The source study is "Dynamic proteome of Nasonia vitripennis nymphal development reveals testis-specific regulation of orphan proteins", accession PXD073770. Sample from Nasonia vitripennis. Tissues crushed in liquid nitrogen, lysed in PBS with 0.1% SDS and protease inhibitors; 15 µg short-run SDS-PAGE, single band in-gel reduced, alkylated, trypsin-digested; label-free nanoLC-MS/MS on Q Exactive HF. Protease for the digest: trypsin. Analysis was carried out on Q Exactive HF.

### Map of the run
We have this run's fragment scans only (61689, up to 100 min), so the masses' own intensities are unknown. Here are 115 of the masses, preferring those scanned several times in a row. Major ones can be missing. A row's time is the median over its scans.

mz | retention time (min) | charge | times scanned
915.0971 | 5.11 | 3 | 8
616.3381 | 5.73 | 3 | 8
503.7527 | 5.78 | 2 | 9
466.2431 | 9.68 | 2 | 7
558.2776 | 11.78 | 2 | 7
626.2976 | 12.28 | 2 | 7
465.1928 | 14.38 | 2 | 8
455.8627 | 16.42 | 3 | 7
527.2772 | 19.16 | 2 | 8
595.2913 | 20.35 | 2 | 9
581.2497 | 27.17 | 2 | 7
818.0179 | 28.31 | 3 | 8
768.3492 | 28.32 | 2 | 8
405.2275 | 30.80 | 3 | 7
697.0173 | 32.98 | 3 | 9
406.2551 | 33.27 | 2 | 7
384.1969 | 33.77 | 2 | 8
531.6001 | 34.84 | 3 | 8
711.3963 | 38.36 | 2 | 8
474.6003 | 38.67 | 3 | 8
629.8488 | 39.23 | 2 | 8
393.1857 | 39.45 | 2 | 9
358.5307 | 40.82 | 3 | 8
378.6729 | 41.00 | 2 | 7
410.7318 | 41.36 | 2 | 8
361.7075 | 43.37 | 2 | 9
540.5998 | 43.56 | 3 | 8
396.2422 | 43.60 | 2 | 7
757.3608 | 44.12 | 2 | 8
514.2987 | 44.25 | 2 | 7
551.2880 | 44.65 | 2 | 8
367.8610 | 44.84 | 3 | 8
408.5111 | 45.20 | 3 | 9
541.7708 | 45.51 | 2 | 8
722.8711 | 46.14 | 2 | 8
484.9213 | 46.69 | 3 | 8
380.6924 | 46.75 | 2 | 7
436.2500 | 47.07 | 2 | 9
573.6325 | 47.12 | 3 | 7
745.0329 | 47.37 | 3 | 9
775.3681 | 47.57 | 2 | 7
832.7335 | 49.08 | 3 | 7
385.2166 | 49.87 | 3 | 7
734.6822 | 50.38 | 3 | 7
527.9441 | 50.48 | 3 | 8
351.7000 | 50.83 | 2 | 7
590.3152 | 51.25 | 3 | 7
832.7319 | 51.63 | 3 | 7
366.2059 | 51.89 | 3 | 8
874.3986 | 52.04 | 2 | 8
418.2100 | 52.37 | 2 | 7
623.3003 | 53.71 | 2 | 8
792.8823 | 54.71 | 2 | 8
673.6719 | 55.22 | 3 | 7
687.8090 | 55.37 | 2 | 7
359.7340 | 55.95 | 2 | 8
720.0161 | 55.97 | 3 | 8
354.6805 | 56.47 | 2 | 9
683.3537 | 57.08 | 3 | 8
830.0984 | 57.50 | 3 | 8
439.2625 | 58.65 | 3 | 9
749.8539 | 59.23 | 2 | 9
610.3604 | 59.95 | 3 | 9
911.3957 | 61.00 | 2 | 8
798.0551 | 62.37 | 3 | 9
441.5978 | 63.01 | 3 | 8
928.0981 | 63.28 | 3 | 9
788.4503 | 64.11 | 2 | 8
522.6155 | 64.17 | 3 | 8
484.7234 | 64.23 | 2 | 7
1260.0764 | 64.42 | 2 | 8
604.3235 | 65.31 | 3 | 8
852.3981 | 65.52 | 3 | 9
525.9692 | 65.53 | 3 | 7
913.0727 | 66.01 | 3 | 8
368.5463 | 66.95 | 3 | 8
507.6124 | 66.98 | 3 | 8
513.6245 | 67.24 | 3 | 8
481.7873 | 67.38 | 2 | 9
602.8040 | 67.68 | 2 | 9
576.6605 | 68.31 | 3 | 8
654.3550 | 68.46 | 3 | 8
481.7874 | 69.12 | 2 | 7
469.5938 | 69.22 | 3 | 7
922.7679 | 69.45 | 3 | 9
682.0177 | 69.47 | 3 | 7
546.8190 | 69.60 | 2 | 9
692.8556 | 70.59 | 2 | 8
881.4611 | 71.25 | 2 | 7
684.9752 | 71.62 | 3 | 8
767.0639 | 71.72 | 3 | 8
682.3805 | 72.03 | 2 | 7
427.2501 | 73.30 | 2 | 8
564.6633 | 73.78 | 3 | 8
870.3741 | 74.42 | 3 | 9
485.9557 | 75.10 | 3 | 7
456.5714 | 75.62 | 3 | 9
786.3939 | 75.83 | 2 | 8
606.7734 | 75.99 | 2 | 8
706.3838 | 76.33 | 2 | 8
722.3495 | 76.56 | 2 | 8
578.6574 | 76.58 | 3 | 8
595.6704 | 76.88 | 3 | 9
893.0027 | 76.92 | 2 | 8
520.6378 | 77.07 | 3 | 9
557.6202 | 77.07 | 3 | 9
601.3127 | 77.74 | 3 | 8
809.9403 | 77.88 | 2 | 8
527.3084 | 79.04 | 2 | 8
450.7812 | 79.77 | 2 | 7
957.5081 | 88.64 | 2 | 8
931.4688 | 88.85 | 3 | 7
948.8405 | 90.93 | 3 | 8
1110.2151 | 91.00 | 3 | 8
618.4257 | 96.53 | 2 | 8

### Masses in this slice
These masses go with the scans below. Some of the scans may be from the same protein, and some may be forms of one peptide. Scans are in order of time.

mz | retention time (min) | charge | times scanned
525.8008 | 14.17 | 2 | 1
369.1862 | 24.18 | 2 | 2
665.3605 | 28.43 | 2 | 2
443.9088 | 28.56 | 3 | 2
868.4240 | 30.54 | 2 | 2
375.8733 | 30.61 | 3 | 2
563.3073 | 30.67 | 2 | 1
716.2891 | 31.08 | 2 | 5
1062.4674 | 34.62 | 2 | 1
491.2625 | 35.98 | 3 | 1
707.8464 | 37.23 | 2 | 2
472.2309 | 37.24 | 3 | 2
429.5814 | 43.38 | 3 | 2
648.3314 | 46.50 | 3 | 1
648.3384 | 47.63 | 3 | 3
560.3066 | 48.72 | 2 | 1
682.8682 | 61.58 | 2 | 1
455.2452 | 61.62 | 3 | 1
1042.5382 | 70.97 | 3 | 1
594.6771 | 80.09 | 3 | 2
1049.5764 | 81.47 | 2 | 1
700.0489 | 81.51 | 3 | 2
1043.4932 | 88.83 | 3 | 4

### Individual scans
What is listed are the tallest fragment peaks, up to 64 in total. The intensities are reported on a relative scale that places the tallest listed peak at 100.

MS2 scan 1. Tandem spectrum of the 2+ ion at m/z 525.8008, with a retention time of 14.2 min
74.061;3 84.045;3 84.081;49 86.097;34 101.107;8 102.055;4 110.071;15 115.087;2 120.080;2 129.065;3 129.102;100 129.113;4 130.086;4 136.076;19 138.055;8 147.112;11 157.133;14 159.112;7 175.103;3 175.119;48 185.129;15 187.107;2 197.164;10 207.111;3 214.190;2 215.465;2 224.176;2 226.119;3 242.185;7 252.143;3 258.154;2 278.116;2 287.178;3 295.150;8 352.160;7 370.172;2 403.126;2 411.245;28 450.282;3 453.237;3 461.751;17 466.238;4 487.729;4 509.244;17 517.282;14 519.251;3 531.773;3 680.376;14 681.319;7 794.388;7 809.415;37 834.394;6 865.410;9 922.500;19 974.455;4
Interpreted peaks: y1-H2O at 129.102 | imm K-NH3 at 84.081 | y6 at 809.415 | imm L/I at 86.097 | y7 at 922.500 | y7²⁺ at 461.751 | parent-NH3²⁺ at 517.282 | y5 at 680.376 | y1 at 147.112 | a1 at 101.107 | b2 at 242.185 | y1-NH3 at 130.086 | imm R at 129.113 | imm E at 102.055 | imm T at 74.061 | y3 at 450.282 | imm E-H2O at 84.045 | y7-NH3²⁺ at 453.237 | b2-H2O at 224.176 | imm F at 120.080 | a2 at 214.190
Candidate sequences: {"KIETEFRK": "99%"}
From: Mesencephalic astrocyte-derived neurotrophic factor homolog (A0A7M7GE03)

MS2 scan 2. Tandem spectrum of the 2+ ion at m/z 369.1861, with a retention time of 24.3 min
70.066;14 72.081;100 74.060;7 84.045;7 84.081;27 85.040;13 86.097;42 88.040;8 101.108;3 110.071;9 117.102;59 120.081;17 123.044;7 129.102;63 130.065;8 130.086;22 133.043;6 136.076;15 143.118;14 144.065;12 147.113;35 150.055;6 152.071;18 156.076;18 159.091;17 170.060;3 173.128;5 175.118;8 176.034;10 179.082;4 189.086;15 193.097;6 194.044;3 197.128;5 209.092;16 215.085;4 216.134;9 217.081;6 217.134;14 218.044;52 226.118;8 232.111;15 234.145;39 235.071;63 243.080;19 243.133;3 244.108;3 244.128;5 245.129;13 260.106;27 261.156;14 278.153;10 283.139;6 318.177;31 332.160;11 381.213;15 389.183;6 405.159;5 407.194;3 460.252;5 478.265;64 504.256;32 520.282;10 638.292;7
Interpreted peaks: none
Candidate sequences: not identified

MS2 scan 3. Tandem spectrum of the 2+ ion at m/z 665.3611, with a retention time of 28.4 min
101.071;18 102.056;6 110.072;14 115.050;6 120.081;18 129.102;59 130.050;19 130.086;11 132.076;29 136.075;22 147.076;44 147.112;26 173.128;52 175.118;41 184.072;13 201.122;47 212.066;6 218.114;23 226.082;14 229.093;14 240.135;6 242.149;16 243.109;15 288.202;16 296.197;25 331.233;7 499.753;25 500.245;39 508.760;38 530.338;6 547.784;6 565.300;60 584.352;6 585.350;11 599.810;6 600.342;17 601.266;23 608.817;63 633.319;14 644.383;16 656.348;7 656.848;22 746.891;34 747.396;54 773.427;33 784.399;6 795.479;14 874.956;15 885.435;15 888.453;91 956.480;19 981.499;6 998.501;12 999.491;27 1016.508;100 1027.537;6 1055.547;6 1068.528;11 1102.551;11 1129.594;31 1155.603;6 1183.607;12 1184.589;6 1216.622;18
Interpreted peaks: y8 at 1016.508 | y7 at 888.453 | y10²⁺ at 608.817 | y9²⁺ at 565.300 | a2 at 173.128 | b2 at 201.122 | y1 at 175.118 | y8-NH3²⁺ at 500.245 | y8²⁺ at 508.760 | y6 at 773.427 | y9 at 1129.594 | y8-NH3 at 999.491 | b3-H2O at 296.197 | y8-H2O²⁺ at 499.753 | parent-NH3²⁺ at 656.848 | y10 at 1216.622 | imm Q at 101.071 | y2 at 288.202 | internal IQ at 242.149 | y5 at 644.383 | internal NN at 229.093 | y8-H2O at 998.501 | parent-H2O²⁺ at 656.348 | y4 at 530.338 | y10-H2O²⁺ at 599.810 | imm E at 102.056 | b10 at 1155.603
Candidate sequences: {"ISIQDENNKLR": "99%"}
From: Alpha-mannosidase (A0A7M7GHV9)

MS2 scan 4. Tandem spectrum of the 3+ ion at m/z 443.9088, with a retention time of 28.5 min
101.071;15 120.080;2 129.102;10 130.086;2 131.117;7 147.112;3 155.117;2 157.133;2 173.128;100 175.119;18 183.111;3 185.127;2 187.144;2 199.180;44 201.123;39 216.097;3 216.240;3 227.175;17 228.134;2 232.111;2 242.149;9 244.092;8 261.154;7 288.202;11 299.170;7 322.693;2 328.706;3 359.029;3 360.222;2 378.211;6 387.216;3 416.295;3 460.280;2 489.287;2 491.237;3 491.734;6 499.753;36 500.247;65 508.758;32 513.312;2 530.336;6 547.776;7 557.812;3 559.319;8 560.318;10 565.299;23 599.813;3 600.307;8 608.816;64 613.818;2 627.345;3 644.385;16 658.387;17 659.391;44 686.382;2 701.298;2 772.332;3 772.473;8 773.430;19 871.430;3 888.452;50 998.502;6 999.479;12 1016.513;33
Same neutral mass as scan 3, in a different charge state and at about the same time. Shared peaks include scan 3's y4, y5, y6, y7, y8, y8²⁺, y9²⁺ and y10²⁺.
Interpreted peaks: a2 at 173.128 | y8-NH3²⁺ at 500.247 | y10²⁺ at 608.816 | y7 at 888.452 | b2 at 201.123 | y8-H2O²⁺ at 499.753 | y8 at 1016.513 | y8²⁺ at 508.758 | y9²⁺ at 565.299 | y6 at 773.430 | y1 at 175.119 | y5 at 644.385 | imm Q at 101.071 | y8-NH3 at 999.479 | y2 at 288.202 | internal IQ at 242.149 | internal QD at 244.092 | y10-NH3²⁺ at 600.307 | y4 at 530.336 | y6-H2O²⁺ at 378.211 | y8-H2O at 998.502 | y3 at 416.295 | y6²⁺ at 387.216 | y10-H2O²⁺ at 599.813 | b2-H2O at 183.111 | y7-NH3 at 871.430 | internal QD-CO at 216.097 | y5²⁺ at 322.693 | y4-NH3 at 513.312
Candidate sequences: {"ISIQDENNKLR": "99%"}
From: Alpha-mannosidase (A0A7M7GHV9)

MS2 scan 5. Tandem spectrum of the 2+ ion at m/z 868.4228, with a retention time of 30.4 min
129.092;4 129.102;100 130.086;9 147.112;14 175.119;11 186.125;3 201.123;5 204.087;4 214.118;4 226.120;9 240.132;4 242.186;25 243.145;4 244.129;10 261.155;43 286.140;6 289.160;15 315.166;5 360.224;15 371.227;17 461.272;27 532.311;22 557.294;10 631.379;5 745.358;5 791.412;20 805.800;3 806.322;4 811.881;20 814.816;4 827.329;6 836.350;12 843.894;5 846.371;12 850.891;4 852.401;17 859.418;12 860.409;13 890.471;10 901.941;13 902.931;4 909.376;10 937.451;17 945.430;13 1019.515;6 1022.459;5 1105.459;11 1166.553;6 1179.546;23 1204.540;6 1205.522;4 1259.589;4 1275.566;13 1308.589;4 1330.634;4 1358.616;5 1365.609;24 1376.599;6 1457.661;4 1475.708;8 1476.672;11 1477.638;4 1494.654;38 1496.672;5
Interpreted peaks: y1-H2O at 129.102 | y2 at 261.155 | y13 at 1494.654 | y4 at 461.272 | b2 at 242.186 | y12 at 1365.609 | y10 at 1179.546 | y5 at 532.311 | y14²⁺ at 811.881 | y7 at 791.412 | b3 at 371.227 | y3 at 360.224 | y1 at 147.112 | b8 at 945.430 | b11 at 1275.566 | parent-H2O²⁺ at 859.418 | b7 at 846.371 | y13-H2O at 1476.672 | b9 at 1105.459 | y2-NH3 at 244.129 | y8 at 890.471 | b5 at 557.294 | y1-NH3 at 130.086 | b13 at 1475.708 | b10 at 1204.540 | y9 at 1019.515 | b12 at 1376.599 | b12-H2O at 1358.616 | internal KEG at 315.166 | internal TV at 201.123 | y6 at 631.379 | internal VN at 214.118 | b13-H2O at 1457.661 | y13-NH3 at 1477.638 | y11 at 1308.589 | y2-H2O at 243.145 | internal VN-CO at 186.125
Candidate sequences: {"LKEGEC(cam)EVC(cam)VATVNK": "99%"}
From: Mesencephalic astrocyte-derived neurotrophic factor homolog (A0A7M7GE03)

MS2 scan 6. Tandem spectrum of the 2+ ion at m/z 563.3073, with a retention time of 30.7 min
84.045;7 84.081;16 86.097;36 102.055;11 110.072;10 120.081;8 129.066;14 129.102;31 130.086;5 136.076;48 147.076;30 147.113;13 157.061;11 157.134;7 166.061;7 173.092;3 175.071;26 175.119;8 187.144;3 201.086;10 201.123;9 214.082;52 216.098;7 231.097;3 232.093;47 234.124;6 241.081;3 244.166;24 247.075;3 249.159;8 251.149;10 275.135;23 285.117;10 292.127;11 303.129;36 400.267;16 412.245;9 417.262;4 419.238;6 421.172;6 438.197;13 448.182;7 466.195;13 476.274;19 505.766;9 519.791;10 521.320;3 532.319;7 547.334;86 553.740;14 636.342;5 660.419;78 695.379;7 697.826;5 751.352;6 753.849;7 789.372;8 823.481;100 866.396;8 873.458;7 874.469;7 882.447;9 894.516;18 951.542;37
Interpreted peaks: y6 at 823.481 | y4 at 547.334 | y5 at 660.419 | b3-H2O at 214.082 | imm Y at 136.076 | b3 at 232.093 | y8 at 951.542 | imm L/I at 86.097 | b4 at 303.129 | y1-H2O at 129.102 | a2 at 147.076 | b2 at 175.071 | y2 at 244.166 | a4 at 275.135 | y8²⁺ at 476.274 | y7 at 894.516 | imm K-NH3 at 84.081 | y3 at 400.267 | internal GA at 129.066 | y1 at 147.113 | a5 at 438.197 | b5 at 466.195 | b2-H2O at 157.061 | internal GAY at 292.127 | y9²⁺ at 519.791 | b4-H2O at 285.117 | y6²⁺ at 412.245 | b8 at 882.447 | imm F at 120.081 | internal SGA at 216.098 | b5-H2O at 448.182 | y1-NH3 at 130.086 | internal IFR at 417.262
Candidate sequences: {"SSGAYIFRPK": "99%"}
From: Alpha-mannosidase (A0A7M7GHV9)

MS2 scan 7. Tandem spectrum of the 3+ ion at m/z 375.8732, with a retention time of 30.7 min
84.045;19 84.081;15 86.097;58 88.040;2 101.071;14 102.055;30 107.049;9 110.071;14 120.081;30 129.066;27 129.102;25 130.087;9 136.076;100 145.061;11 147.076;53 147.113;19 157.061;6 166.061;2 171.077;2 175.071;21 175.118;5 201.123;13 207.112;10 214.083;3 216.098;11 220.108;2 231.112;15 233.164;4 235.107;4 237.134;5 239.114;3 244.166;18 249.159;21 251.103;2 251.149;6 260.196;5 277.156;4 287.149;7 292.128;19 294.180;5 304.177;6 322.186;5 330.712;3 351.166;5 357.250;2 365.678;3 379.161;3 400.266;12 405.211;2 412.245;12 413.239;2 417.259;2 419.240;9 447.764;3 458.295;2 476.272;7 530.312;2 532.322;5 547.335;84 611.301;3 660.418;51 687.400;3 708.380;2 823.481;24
The same neutral mass as scan 6, in a different charge state and at about the same time. The peaks in common include that scan's y1, y2, y3, y4, y5, y6, y6²⁺ and y8²⁺.
Interpreted peaks: imm Y at 136.076 | y4 at 547.335 | imm L/I at 86.097 | a2 at 147.076 | y5 at 660.418 | imm F at 120.081 | internal GA at 129.066 | y1-H2O at 129.102 | y6 at 823.481 | b2 at 175.071 | internal YI-CO at 249.159 | internal GAY at 292.128 | y1 at 147.113 | y2 at 244.166 | imm K-NH3 at 84.081 | internal GA-CO at 101.071 | y6²⁺ at 412.245 | y3 at 400.266 | internal SG at 145.061 | internal SGA at 216.098 | internal AY-CO at 207.112 | y1-NH3 at 130.087 | y8²⁺ at 476.272 | internal FR at 304.177 | b2-H2O at 157.061 | internal AY at 235.107 | internal YI at 277.156 | internal SGAY at 379.161 | y7²⁺ at 447.764 | b3-H2O at 214.083 | y5²⁺ at 330.712 | internal IFR at 417.259 | internal GAYI at 405.211 | y4-NH3 at 530.312
Candidate sequences: {"SSGAYIFRPK": "99%"}
From: Alpha-mannosidase (A0A7M7GHV9)

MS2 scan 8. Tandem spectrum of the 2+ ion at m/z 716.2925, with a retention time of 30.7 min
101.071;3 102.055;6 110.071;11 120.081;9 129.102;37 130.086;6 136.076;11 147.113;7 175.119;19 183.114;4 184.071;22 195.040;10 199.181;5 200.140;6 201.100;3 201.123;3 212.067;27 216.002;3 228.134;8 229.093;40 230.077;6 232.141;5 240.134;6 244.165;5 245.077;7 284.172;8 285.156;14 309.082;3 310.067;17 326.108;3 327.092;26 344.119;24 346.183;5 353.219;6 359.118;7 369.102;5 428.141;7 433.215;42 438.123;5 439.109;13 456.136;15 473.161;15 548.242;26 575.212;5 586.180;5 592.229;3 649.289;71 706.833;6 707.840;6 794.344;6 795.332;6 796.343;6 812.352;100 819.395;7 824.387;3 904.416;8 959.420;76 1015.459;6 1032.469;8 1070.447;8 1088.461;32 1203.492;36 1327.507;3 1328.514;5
Interpreted peaks: y7 at 812.352 | y8 at 959.420 | y6 at 649.289 | y4 at 433.215 | b2 at 229.093 | y10 at 1203.492 | y9 at 1088.461 | b2-NH3 at 212.067 | y5 at 548.242 | b3-NH3 at 327.092 | b3 at 344.119 | y1 at 175.119 | b4-NH3 at 456.136 | b4 at 473.161 | imm Y at 136.076 | imm F at 120.081 | y9-H2O at 1070.447 | internal DE at 245.077 | internal NDE at 359.118 | internal ND at 230.077 | y7-H2O at 794.344 | imm E at 102.055 | y7-NH3 at 795.332 | y3 at 346.183 | y2 at 232.141 | b3-H2O at 326.108 | a2 at 201.100
Candidate sequences: {"NNDEFYTDSNGR": "99%"}
From: Alpha-mannosidase (A0A7M7GHV9)

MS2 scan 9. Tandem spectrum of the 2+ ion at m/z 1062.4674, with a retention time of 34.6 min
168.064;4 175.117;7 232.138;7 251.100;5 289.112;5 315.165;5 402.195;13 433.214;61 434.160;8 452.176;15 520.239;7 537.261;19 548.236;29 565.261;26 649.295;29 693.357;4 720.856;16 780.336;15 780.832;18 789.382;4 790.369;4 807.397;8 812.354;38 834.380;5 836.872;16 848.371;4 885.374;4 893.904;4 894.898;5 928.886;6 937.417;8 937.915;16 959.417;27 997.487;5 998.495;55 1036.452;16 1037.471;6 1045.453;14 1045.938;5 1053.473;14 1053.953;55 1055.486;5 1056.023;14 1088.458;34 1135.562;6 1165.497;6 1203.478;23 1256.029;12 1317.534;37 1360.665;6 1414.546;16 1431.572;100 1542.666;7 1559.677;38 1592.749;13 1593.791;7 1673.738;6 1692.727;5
Against scan 8, the neutral mass is about 692.35 Da heavier. The peaks in common include scan 8's y2, y4, y5, y6, y7, y8, y9 and y10. Shifted by that mass: scan 8's b3 to 1036.452 (b9 here), b4 to 1165.497 (b10 here).
Interpreted peaks: y12 at 1431.572 | y4 at 433.214 | parent-NH3²⁺ at 1053.953 | y7 at 812.354 | y13 at 1559.677 | y11 at 1317.534 | y9 at 1088.458 | y5 at 548.236 | y6 at 649.295 | y8 at 959.417 | b5 at 565.261 | y10 at 1203.478 | a5 at 537.261 | y13²⁺ M+1 at 780.832 | y12-NH3 at 1414.546 | y16²⁺ M+1 at 937.915 | b9 at 1036.452 | y14²⁺ at 836.872 | y13²⁺ at 780.336 | b4 at 452.176 | parent-H2O²⁺ at 1053.473 | internal SSNL at 402.195 | b7 at 807.397 | y16²⁺ at 937.417 | b4-H2O at 434.160 | y2 at 232.138 | y1 at 175.117 | y13-NH3 at 1542.666 | b14-H2O at 1673.738 | b10 at 1165.497 | internal SNL at 315.165 | internal SSN at 289.112 | b2 at 251.100 | y15²⁺ at 893.904 | y15-NH3²⁺ at 885.374 | b6 at 693.357 | b7-NH3 at 790.369 | b7-H2O at 789.382
Candidate sequences: {"YSSNLKNNDEFYTDSNGR": "99%"}
From: Alpha-mannosidase (A0A7M7GHV9)

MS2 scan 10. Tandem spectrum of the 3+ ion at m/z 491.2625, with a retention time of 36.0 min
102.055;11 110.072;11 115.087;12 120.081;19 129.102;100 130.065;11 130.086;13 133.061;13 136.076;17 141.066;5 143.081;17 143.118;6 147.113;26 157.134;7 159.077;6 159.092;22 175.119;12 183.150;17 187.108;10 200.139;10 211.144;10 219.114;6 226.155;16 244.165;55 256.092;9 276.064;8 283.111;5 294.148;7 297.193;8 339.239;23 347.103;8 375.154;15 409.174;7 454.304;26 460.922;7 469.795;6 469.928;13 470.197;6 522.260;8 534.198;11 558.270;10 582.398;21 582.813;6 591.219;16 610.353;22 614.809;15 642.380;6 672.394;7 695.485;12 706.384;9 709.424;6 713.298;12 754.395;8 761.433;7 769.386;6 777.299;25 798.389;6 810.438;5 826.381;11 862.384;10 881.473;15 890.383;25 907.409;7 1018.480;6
Interpreted peaks: y1-H2O at 129.102 | y2 at 244.165 | y1 at 147.113 | y4 at 454.304 | b6 at 777.299 | b7 at 890.383 | y3-H2O at 339.239 | imm W at 159.092 | y5 at 582.398 | b5 at 591.219 | y2-H2O at 226.155 | b10²⁺ at 614.809 | parent-CH4SO³⁺ at 469.928 | y1-NH3 at 130.086 | b6-CH4SO at 713.298 | y6 at 695.485 | b4 at 534.198 | b7-CH4SO at 826.381 | b9²⁺ at 558.270 | a7 at 862.384 | b4-CH4SO at 470.197 | y8²⁺ at 469.795 | b8 at 1018.480
Candidate sequences: {"M(ox)RDDGWIKPLPK": "99%"}
From: Alpha-mannosidase (A0A7M7GHV9)

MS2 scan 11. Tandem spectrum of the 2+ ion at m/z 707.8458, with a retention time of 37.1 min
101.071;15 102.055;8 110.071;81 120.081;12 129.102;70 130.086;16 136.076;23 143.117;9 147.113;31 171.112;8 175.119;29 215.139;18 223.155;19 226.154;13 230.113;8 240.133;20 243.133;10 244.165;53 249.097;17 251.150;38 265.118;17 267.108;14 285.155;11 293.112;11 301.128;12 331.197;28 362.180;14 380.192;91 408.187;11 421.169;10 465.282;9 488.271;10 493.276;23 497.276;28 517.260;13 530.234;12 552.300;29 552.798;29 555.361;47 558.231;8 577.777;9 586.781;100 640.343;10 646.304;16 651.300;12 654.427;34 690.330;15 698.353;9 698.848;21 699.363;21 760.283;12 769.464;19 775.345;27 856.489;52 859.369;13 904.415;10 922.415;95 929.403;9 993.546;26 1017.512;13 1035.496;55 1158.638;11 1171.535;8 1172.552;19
Interpreted peaks: y10²⁺ at 586.781 | y8 at 922.415 | b3 at 380.192 | imm H at 110.071 | y1-H2O at 129.102 | y9 at 1035.496 | y2 at 244.165 | internal HL at 251.150 | y1 at 147.113 | y3 at 331.197 | y7 at 775.345 | b4 at 493.276 | y10 at 1172.552 | internal HL-CO at 223.155 | a2 at 215.139 | internal EH-H2O at 249.097 | y1-NH3 at 130.086 | y6 at 646.304 | b3-H2O at 362.180 | internal EH at 267.108 | y5 at 517.260 | y2-H2O at 226.154 | imm F at 120.081 | y11²⁺ at 651.300 | b2 at 243.133 | b5 at 640.343 | y10-H2O²⁺ at 577.777 | a4 at 465.282 | imm E at 102.055 | b10 at 1171.535
Candidate sequences: {"LEHLFEEGESPK": "99%"}
From: Alpha-mannosidase (A0A7M7GHV9)

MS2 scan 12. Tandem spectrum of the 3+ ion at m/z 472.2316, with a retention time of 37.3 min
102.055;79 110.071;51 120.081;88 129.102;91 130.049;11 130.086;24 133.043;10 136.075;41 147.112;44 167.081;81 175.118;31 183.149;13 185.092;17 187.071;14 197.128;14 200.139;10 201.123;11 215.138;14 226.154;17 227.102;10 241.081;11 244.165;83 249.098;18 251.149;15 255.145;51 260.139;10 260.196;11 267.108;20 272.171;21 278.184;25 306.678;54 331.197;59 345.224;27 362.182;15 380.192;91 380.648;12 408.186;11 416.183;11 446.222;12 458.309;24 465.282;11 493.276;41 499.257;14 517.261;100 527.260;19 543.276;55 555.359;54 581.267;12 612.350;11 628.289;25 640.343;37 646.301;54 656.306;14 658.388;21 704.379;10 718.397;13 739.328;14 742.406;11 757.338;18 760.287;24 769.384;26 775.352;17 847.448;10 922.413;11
The same neutral mass as scan 11, at another charge and at about the same time. Shared peaks include scan 11's b5, y1, y2, y3, y5, y6, y7 and y8.
Interpreted peaks: y5 at 517.261 | y1-H2O at 129.102 | b3 at 380.192 | imm F at 120.081 | y2 at 244.165 | internal SP-H2O at 167.081 | imm E at 102.055 | y3 at 331.197 | y6 at 646.301 | imm H at 110.071 | y1 at 147.112 | b4 at 493.276 | b5 at 640.343 | b6 at 769.384 | y6-H2O at 628.289 | y1-NH3 at 130.086 | internal EH at 267.108 | internal EHLF at 527.260 | y7-H2O at 757.338 | internal EH-H2O at 249.098 | internal SP at 185.092 | y2-H2O at 226.154 | y7 at 775.352 | b3-H2O at 362.182 | internal HL at 251.149 | internal EG at 187.071 | a2 at 215.138 | a5 at 612.350 | a4 at 465.282 | y8 at 922.413
Candidate sequences: {"LEHLFEEGESPK": "99%"}
From: Alpha-mannosidase (A0A7M7GHV9)

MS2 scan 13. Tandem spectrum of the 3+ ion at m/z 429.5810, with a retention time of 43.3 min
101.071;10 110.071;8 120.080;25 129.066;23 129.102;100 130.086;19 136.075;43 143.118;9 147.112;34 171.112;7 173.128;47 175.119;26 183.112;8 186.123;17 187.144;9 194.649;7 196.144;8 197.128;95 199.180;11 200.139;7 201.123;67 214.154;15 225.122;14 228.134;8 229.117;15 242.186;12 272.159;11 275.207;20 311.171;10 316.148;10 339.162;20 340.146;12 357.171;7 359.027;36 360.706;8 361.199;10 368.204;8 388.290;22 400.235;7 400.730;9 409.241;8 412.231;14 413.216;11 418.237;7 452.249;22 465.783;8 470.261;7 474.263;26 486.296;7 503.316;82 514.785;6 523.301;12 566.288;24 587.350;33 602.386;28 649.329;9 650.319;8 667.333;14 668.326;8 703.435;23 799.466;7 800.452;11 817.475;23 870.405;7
Interpreted peaks: y1-H2O at 129.102 | y4 at 503.316 | y1 at 147.112 | y5 at 602.386 | b5-H2O at 566.288 | y6 at 703.435 | y7 at 817.475 | y3 at 388.290 | b4-H2O at 452.249 | y2 at 275.207 | b3-H2O at 339.162 | y1-NH3 at 130.086 | a2 at 214.154 | b6-H2O at 667.333 | b2-NH3 at 225.122 | b3-NH3 at 340.146 | y9²⁺ at 523.301 | y7-NH3 at 800.452 | internal TVD at 316.148 | a1 at 101.071 | y7-NH3²⁺ at 400.730 | b6-NH3 at 668.326 | y7²⁺ at 409.241 | y8²⁺ at 465.783 | b4 at 470.261 | y3²⁺ at 194.649 | y7-H2O²⁺ at 400.235 | y7-H2O at 799.466 | y4-NH3 at 486.296 | y9-NH3²⁺ at 514.785
Candidate sequences: {"QIDLNTVDLKK": "99%"}
From: Mesencephalic astrocyte-derived neurotrophic factor homolog (A0A7M7GE03)

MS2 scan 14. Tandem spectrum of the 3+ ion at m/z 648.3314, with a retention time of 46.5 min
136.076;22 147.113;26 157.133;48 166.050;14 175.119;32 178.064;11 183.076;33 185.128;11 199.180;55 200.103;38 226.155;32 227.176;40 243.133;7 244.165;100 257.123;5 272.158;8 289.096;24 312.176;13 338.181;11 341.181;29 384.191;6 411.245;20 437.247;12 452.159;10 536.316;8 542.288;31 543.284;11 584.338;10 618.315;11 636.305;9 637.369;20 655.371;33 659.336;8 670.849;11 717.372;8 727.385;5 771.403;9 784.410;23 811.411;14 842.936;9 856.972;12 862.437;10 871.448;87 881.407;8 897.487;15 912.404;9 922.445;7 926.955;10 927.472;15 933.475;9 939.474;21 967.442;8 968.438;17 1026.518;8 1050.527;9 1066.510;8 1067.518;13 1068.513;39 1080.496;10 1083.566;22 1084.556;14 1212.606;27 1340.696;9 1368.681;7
Interpreted peaks: y16²⁺ at 871.448 | b2 at 200.103 | y5 at 655.371 | b2-NH3 at 183.076 | y1 at 175.119 | y4 at 542.288 | y10 at 1212.606 | y6 at 784.410 | y9 at 1083.566 | y3 at 411.245 | y7 at 897.487 | y2 at 312.176 | y11²⁺ at 670.849 | y16-H2O²⁺ at 862.437 | y17-NH3²⁺ at 926.955 | y11 at 1340.696 | y15²⁺ at 842.936 | y6-NH3²⁺ at 384.191 | b3 at 257.123 | y12²⁺ at 727.385
Candidate sequences: {"AQGGSSLKEGELELMVHR as its M+2 isotope": "99%"}
From: Alpha-mannosidase (A0A7M7GHV9)

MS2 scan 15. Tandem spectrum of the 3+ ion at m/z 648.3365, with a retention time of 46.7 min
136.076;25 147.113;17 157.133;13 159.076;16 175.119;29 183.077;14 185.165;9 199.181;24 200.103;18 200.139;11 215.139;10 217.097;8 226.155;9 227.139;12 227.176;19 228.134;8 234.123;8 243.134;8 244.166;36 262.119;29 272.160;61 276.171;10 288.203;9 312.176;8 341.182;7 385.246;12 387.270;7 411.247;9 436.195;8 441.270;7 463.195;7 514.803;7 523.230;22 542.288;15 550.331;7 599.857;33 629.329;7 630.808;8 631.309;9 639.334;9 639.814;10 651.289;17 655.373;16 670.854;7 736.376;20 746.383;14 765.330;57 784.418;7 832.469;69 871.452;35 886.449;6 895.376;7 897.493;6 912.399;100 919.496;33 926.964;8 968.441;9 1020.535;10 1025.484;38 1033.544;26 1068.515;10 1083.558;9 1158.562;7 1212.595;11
Interpreted peaks: y16²⁺ at 871.452 | y1 at 175.119 | b2 at 200.103 | y5 at 655.373 | y4 at 542.288 | b2-NH3 at 183.077 | y10 at 1212.595 | y9 at 1083.558 | y3 at 411.247 | y2 at 312.176 | y17-NH3²⁺ at 926.964 | y6 at 784.418 | y11²⁺ at 670.854 | y7 at 897.493
Candidate sequences: {"AQGGSSLKEGELELMVHR as its M+2 isotope": "99%"}
From: Alpha-mannosidase (A0A7M7GHV9)

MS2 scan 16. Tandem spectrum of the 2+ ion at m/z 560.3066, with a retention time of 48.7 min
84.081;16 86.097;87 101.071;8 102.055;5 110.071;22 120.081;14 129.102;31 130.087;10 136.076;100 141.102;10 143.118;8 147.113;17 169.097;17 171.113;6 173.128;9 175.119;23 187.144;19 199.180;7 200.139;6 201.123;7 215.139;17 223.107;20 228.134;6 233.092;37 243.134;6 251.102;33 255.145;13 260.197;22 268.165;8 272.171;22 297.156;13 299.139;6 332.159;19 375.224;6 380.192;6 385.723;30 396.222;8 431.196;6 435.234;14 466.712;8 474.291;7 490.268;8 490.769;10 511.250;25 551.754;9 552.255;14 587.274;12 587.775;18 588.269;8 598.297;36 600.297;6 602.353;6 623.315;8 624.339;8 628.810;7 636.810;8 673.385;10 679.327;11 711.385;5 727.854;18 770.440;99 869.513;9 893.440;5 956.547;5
Interpreted peaks: imm Y at 136.076 | y7 at 770.440 | imm L/I at 86.097 | b2-H2O at 233.092 | b2 at 251.102 | y1-H2O at 129.102 | y7²⁺ at 385.723 | internal PAQVD at 511.250 | y2 at 260.197 | a2 at 223.107 | b3-H2O at 332.159 | internal PA at 169.097 | y1 at 147.113 | imm K-NH3 at 84.081 | internal PAQ at 297.156 | internal PA-CO at 141.102 | y1-NH3 at 130.087 | y6 at 673.385 | y8 at 869.513 | internal VPA at 268.165 | imm Q at 101.071 | internal VPAQ at 396.222 | y4 at 474.291 | internal QV-CO at 200.139 | y5 at 602.353 | y3 at 375.224 | internal QV at 228.134 | y9 at 956.547
Candidate sequences: {"YSVPAQVDLK": "99%"}
From: Alpha-mannosidase (A0A7M7GHV9)

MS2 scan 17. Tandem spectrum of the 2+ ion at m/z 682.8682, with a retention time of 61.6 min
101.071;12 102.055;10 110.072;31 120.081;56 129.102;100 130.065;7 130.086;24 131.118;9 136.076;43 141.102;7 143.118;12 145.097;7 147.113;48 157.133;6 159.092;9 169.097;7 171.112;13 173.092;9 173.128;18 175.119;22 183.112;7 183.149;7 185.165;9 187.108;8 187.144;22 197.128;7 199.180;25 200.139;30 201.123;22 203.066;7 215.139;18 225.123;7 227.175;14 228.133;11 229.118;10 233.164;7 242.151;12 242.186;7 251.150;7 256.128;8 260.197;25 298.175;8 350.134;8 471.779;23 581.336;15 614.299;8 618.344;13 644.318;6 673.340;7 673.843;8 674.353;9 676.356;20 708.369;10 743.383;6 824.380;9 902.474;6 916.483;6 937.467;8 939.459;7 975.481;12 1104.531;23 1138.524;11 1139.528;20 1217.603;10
Interpreted peaks: y1-H2O at 129.102 | imm F at 120.081 | y1 at 147.113 | y2 at 260.197 | y1-NH3 at 130.086 | b9 at 1104.531 | y9²⁺ at 581.336 | b8 at 975.481 | imm E at 102.055 | b3 at 350.134 | b2 at 203.066 | y2-H2O at 242.186
Candidate sequences: {"SDFINRIEELK as its M+1 isotope": "99%"}
From: Mesencephalic astrocyte-derived neurotrophic factor homolog (A0A7M7GE03)

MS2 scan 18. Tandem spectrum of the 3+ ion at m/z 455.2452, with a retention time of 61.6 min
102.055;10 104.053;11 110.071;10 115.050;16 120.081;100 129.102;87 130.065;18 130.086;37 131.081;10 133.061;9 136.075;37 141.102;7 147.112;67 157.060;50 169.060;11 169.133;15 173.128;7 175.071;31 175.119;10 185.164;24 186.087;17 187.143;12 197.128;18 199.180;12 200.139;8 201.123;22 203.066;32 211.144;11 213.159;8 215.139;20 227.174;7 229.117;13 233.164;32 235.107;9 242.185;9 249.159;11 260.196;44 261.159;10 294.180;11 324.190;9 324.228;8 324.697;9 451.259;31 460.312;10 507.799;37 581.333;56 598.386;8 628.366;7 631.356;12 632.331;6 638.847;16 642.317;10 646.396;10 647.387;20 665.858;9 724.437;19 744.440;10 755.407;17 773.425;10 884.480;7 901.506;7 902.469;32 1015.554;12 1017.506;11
Interpreted peaks: imm F at 120.081 | y1-H2O at 129.102 | y1 at 147.112 | y9²⁺ at 581.333 | y2 at 260.196 | y1-NH3 at 130.086 | y8²⁺ at 507.799 | b2 at 203.066 | y7²⁺ at 451.259 | a2 at 175.071 | y10²⁺ at 638.847 | imm E at 102.055 | y2-H2O at 242.185 | y7 at 901.506 | y7-NH3 at 884.480
Candidate sequences: {"SDFINRIEELK": "99%"}
From: Mesencephalic astrocyte-derived neurotrophic factor homolog (A0A7M7GE03)

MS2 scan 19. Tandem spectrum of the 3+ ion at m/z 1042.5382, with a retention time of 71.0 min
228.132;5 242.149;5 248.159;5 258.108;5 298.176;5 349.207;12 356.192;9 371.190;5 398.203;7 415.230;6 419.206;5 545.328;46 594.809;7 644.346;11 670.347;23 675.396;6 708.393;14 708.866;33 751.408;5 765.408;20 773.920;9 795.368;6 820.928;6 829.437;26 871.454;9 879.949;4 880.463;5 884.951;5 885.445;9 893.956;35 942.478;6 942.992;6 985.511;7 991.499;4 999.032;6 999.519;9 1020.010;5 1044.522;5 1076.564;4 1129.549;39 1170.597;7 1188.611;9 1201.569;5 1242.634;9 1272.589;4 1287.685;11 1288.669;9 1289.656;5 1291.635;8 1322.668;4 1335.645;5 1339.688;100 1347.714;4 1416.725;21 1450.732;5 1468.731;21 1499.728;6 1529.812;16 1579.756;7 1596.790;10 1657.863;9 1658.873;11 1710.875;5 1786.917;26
Interpreted peaks: y12 at 1339.688 | y5 at 545.328 | y10 at 1129.549 | b14²⁺ at 893.956 | b11²⁺ at 708.866 | b13²⁺ at 829.437 | b14 at 1786.917 | y12²⁺ at 670.347 | b11 at 1416.725 | y13 at 1468.731 | b12²⁺ at 765.408 | b12 at 1529.812 | y6 at 708.393 | y3 at 349.207 | b10 at 1287.685 | b13 M+1 at 1658.873 | b10²⁺ at 644.346 | y14 at 1596.790 | y7 at 871.454 | b9 at 1188.611 | b14-NH3²⁺ at 885.445 | b13 at 1657.863 | y11 at 1242.634 | b9²⁺ at 594.809 | y14-NH3 at 1579.756 | b9-H2O at 1170.597 | b13-NH3²⁺ at 820.928 | b5 at 675.396 | b16²⁺ at 999.032 | b15²⁺ at 942.478 | y13-H2O at 1450.732 | internal QE at 258.108 | y2 at 248.159 | internal PIS at 298.176 | b14-H2O²⁺ at 884.951 | internal ELQ at 371.190 | internal LQ at 242.149 | internal LN at 228.132 | y12-NH3 at 1322.668
Candidate sequences: {"KLNYRPTWEVELQEPISGNYYPVTTK": "99%"}
From: Alpha-mannosidase (A0A7M7GHV9)

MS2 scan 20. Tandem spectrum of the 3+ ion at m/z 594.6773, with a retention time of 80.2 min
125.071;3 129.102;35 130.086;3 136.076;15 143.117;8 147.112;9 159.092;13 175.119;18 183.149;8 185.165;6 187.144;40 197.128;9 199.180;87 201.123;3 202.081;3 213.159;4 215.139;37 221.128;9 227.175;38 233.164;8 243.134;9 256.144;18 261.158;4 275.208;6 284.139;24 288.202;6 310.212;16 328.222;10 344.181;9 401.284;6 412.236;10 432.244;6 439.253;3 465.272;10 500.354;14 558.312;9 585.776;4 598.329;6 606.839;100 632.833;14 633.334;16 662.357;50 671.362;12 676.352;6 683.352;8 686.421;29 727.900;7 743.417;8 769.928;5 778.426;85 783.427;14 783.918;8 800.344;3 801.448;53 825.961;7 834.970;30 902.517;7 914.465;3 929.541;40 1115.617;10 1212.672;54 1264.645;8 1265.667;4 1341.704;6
Interpreted peaks: y10²⁺ at 606.839 | a2 at 199.180 | y13²⁺ at 778.426 | y10 at 1212.672 | y7 at 801.448 | y11-H2O²⁺ at 662.357 | internal LT-CO at 187.144 | y8 at 929.541 | b2 at 227.175 | internal LT at 215.139 | y14²⁺ at 834.970 | y6 at 686.421 | internal PW at 284.139 | y1 at 175.119 | internal PW-CO at 256.144 | b11-H2O²⁺ M+1 at 633.334 | b3-H2O at 310.212 | y7-H2O at 783.427 | b11-H2O²⁺ at 632.833 | y4 at 500.354 | imm W at 159.092 | y11²⁺ at 671.362 | internal PWK at 412.236 | y8²⁺ at 465.272 | b3 at 328.222 | y9 at 1115.617 | internal LT-H2O at 197.128 | internal TLE at 344.181 | y9²⁺ at 558.312 | internal LE at 243.134 | b11-H2O at 1264.645 | y12²⁺ at 727.900 | y14-H2O²⁺ at 825.961 | y11 at 1341.704 | internal VL-CO at 185.165 | y3 at 401.284 | y10-NH3²⁺ at 598.329 | y2 at 288.202 | internal VL at 213.159
Candidate sequences: {"ILTLEPWKDGEVLLR": "99%"}
From: Alpha-mannosidase (A0A7M7GHV9)

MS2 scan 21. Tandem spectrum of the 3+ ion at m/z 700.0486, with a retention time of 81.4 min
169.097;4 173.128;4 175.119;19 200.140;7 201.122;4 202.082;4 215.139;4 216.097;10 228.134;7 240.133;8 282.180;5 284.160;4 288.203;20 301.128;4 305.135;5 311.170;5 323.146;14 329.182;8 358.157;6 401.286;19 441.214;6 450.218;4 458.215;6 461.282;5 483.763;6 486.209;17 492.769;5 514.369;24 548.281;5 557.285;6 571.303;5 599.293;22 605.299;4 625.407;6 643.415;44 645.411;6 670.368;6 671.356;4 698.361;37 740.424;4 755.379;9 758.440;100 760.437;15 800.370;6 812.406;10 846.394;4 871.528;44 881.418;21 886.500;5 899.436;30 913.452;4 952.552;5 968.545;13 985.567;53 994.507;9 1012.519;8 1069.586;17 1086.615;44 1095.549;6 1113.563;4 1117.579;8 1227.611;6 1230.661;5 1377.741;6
Interpreted peaks: y6 at 758.440 | y8 at 985.567 | y7 at 871.528 | y5 at 643.415 | y9 at 1086.615 | b6 at 698.361 | b9 at 899.436 | y4 at 514.369 | b5 at 599.293 | b9-H2O at 881.418 | y2 at 288.203 | y3 at 401.286 | y1 at 175.119 | y9-NH3 at 1069.586 | b4 at 486.209 | b3 at 323.146 | y8-NH3 at 968.545 | internal TN at 216.097 | b8 at 812.406 | b10-H2O at 994.507 | b7 at 755.379 | b10 at 1012.519 | internal LTN at 329.182 | internal NL-CO at 200.140 | internal NL at 228.134 | a4 at 458.215 | b12 at 1227.611 | b11-H2O at 1095.549 | b11²⁺ at 557.285 | b9-H2O²⁺ at 441.214 | y5-H2O at 625.407 | a6 at 670.368 | b3-H2O at 305.135 | b11-H2O²⁺ at 548.281 | internal LTN-H2O at 311.170 | internal GGS at 202.082 | b11 at 1113.563 | internal SL-CO at 173.128 | b9²⁺ at 450.218 | y6-H2O at 740.424 | b12-H2O²⁺ at 605.299 | internal SL at 201.122 | internal HY at 301.128 | internal LT at 215.139
Candidate sequences: {"GQHYLVGGSLTNLDELILR": "99%"}
From: Alpha-mannosidase (A0A7M7GHV9)

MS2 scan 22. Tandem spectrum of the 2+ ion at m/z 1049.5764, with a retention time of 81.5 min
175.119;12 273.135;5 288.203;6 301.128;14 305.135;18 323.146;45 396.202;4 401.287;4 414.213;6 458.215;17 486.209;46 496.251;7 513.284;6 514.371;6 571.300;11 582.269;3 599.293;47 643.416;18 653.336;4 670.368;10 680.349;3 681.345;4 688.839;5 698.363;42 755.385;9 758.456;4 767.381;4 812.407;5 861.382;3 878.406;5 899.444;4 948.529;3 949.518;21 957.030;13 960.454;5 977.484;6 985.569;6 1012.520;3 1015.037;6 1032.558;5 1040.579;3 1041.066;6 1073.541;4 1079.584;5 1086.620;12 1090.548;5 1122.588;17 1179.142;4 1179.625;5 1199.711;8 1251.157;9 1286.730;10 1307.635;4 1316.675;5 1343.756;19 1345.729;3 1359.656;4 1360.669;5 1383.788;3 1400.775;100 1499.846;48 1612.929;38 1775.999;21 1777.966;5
The same neutral mass as scan 21, in a different charge state and at about the same time. Shared peaks include that scan's b10, y1, y2, y3, y4, y5, y8 and y9.
Interpreted peaks: y13 at 1400.775 | y14 at 1499.846 | b5 at 599.293 | b4 at 486.209 | b3 at 323.146 | b6 at 698.363 | y15 at 1612.929 | y16 at 1775.999 | y12 at 1343.756 | b3-H2O at 305.135 | y5 at 643.416 | a4 at 458.215 | internal HY at 301.128 | y17²⁺ at 957.030 | y9 at 1086.620 | y1 at 175.119 | a5 at 571.300 | y11 at 1286.730 | a6 at 670.368 | b7 at 755.385 | y10 at 1199.711 | internal HYL at 414.213 | y8 at 985.569 | y4 at 514.371 | parent-NH3²⁺ at 1041.066 | internal HYLV at 513.284 | y2 at 288.203 | internal HY-CO at 273.135 | b8 at 812.407 | y3 at 401.287 | b9 at 899.444 | b6-H2O at 680.349 | b10 at 1012.520 | b5-NH3 at 582.269
Candidate sequences: {"GQHYLVGGSLTNLDELILR": "90%"}
From: Alpha-mannosidase (A0A7M7GHV9)

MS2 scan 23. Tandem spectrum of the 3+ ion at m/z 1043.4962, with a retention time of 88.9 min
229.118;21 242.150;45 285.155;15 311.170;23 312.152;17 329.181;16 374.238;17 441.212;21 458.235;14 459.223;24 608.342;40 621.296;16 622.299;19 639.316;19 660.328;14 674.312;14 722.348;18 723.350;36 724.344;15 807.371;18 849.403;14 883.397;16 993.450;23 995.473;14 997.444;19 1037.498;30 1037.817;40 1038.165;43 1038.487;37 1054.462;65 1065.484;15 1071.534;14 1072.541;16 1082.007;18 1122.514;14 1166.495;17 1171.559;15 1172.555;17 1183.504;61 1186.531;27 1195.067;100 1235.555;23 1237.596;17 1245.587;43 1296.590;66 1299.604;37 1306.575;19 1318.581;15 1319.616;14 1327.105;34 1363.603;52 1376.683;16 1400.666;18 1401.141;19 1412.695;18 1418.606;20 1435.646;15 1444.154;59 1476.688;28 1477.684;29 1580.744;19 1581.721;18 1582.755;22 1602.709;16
Interpreted peaks: y11 at 1363.603 | parent-NH3³⁺ at 1037.817 | y11-CH4SO at 1299.604 | parent-H2O³⁺ at 1037.498 | y12 M+1 at 1477.684 | y12 at 1476.688 | y7 at 993.450 | y9 at 1235.555 | b2 at 229.118 | y10 at 1306.575 | y6 at 807.371 | y12-CH4SO at 1412.695 | y20-NH3²⁺ at 1172.555 | b10-NH3 at 1065.484 | y5 at 660.328 | b8-H2O at 849.403 | b9 at 995.473
Candidate sequences: {"EVFSGFTVQSVQETILGANQWM(ox)EDLQR": "90%"}
From: Alpha-mannosidase (A0A7M7GHV9)

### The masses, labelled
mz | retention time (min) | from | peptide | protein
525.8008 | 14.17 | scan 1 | KIETEFRK | Mesencephalic astrocyte-derived neurotrophic factor homolog (A0A7M7GE03)
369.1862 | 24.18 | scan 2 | unlabelled | -
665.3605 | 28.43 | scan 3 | ISIQDENNKLR | Alpha-mannosidase (A0A7M7GHV9)
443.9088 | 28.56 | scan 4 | ISIQDENNKLR | Alpha-mannosidase (A0A7M7GHV9)
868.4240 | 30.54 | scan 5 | LKEGEC(cam)EVC(cam)VATVNK | Mesencephalic astrocyte-derived neurotrophic factor homolog (A0A7M7GE03)
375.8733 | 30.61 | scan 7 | SSGAYIFRPK | Alpha-mannosidase (A0A7M7GHV9)
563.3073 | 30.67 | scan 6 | SSGAYIFRPK | Alpha-mannosidase (A0A7M7GHV9)
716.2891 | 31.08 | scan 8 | NNDEFYTDSNGR | Alpha-mannosidase (A0A7M7GHV9)
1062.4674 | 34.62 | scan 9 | YSSNLKNNDEFYTDSNGR | Alpha-mannosidase (A0A7M7GHV9)
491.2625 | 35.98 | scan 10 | M(ox)RDDGWIKPLPK | Alpha-mannosidase (A0A7M7GHV9)
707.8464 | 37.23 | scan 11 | LEHLFEEGESPK | Alpha-mannosidase (A0A7M7GHV9)
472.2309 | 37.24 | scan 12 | LEHLFEEGESPK | Alpha-mannosidase (A0A7M7GHV9)
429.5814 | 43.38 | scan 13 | QIDLNTVDLKK | Mesencephalic astrocyte-derived neurotrophic factor homolog (A0A7M7GE03)
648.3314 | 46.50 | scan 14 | AQGGSSLKEGELELMVHR as its M+2 isotope | Alpha-mannosidase (A0A7M7GHV9)
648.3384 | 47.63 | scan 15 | AQGGSSLKEGELELMVHR as its M+2 isotope | Alpha-mannosidase (A0A7M7GHV9)
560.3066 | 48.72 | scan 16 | YSVPAQVDLK | Alpha-mannosidase (A0A7M7GHV9)
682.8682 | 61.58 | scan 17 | SDFINRIEELK as its M+1 isotope | Mesencephalic astrocyte-derived neurotrophic factor homolog (A0A7M7GE03)
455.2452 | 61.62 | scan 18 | SDFINRIEELK | Mesencephalic astrocyte-derived neurotrophic factor homolog (A0A7M7GE03)
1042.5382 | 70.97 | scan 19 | KLNYRPTWEVELQEPISGNYYPVTTK | Alpha-mannosidase (A0A7M7GHV9)
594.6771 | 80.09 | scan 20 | ILTLEPWKDGEVLLR | Alpha-mannosidase (A0A7M7GHV9)
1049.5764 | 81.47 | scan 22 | GQHYLVGGSLTNLDELILR | Alpha-mannosidase (A0A7M7GHV9)
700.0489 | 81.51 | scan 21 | GQHYLVGGSLTNLDELILR | Alpha-mannosidase (A0A7M7GHV9)
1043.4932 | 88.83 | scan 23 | EVFSGFTVQSVQETILGANQWM(ox)EDLQR | Alpha-mannosidase (A0A7M7GHV9)

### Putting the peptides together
- Scans 1, 5, 13, 17 and 18: 4 peptides of Mesencephalic astrocyte-derived neurotrophic factor homolog (A0A7M7GE03). These scans cover residues 21-35, 50-57, 119-129 and 153-163 of its 174 residues.
- Scans 3, 4, 6, 7, 8, 9, 10, 11, 12, 14, 15, 16, 19, 20, 21, 22 and 23: 12 peptides of Alpha-mannosidase (A0A7M7GHV9). These scans cover residues 640-649, 717-734, 740-776, 784-801, 828-846, 878-889 and 893-956 of its 1010 residues.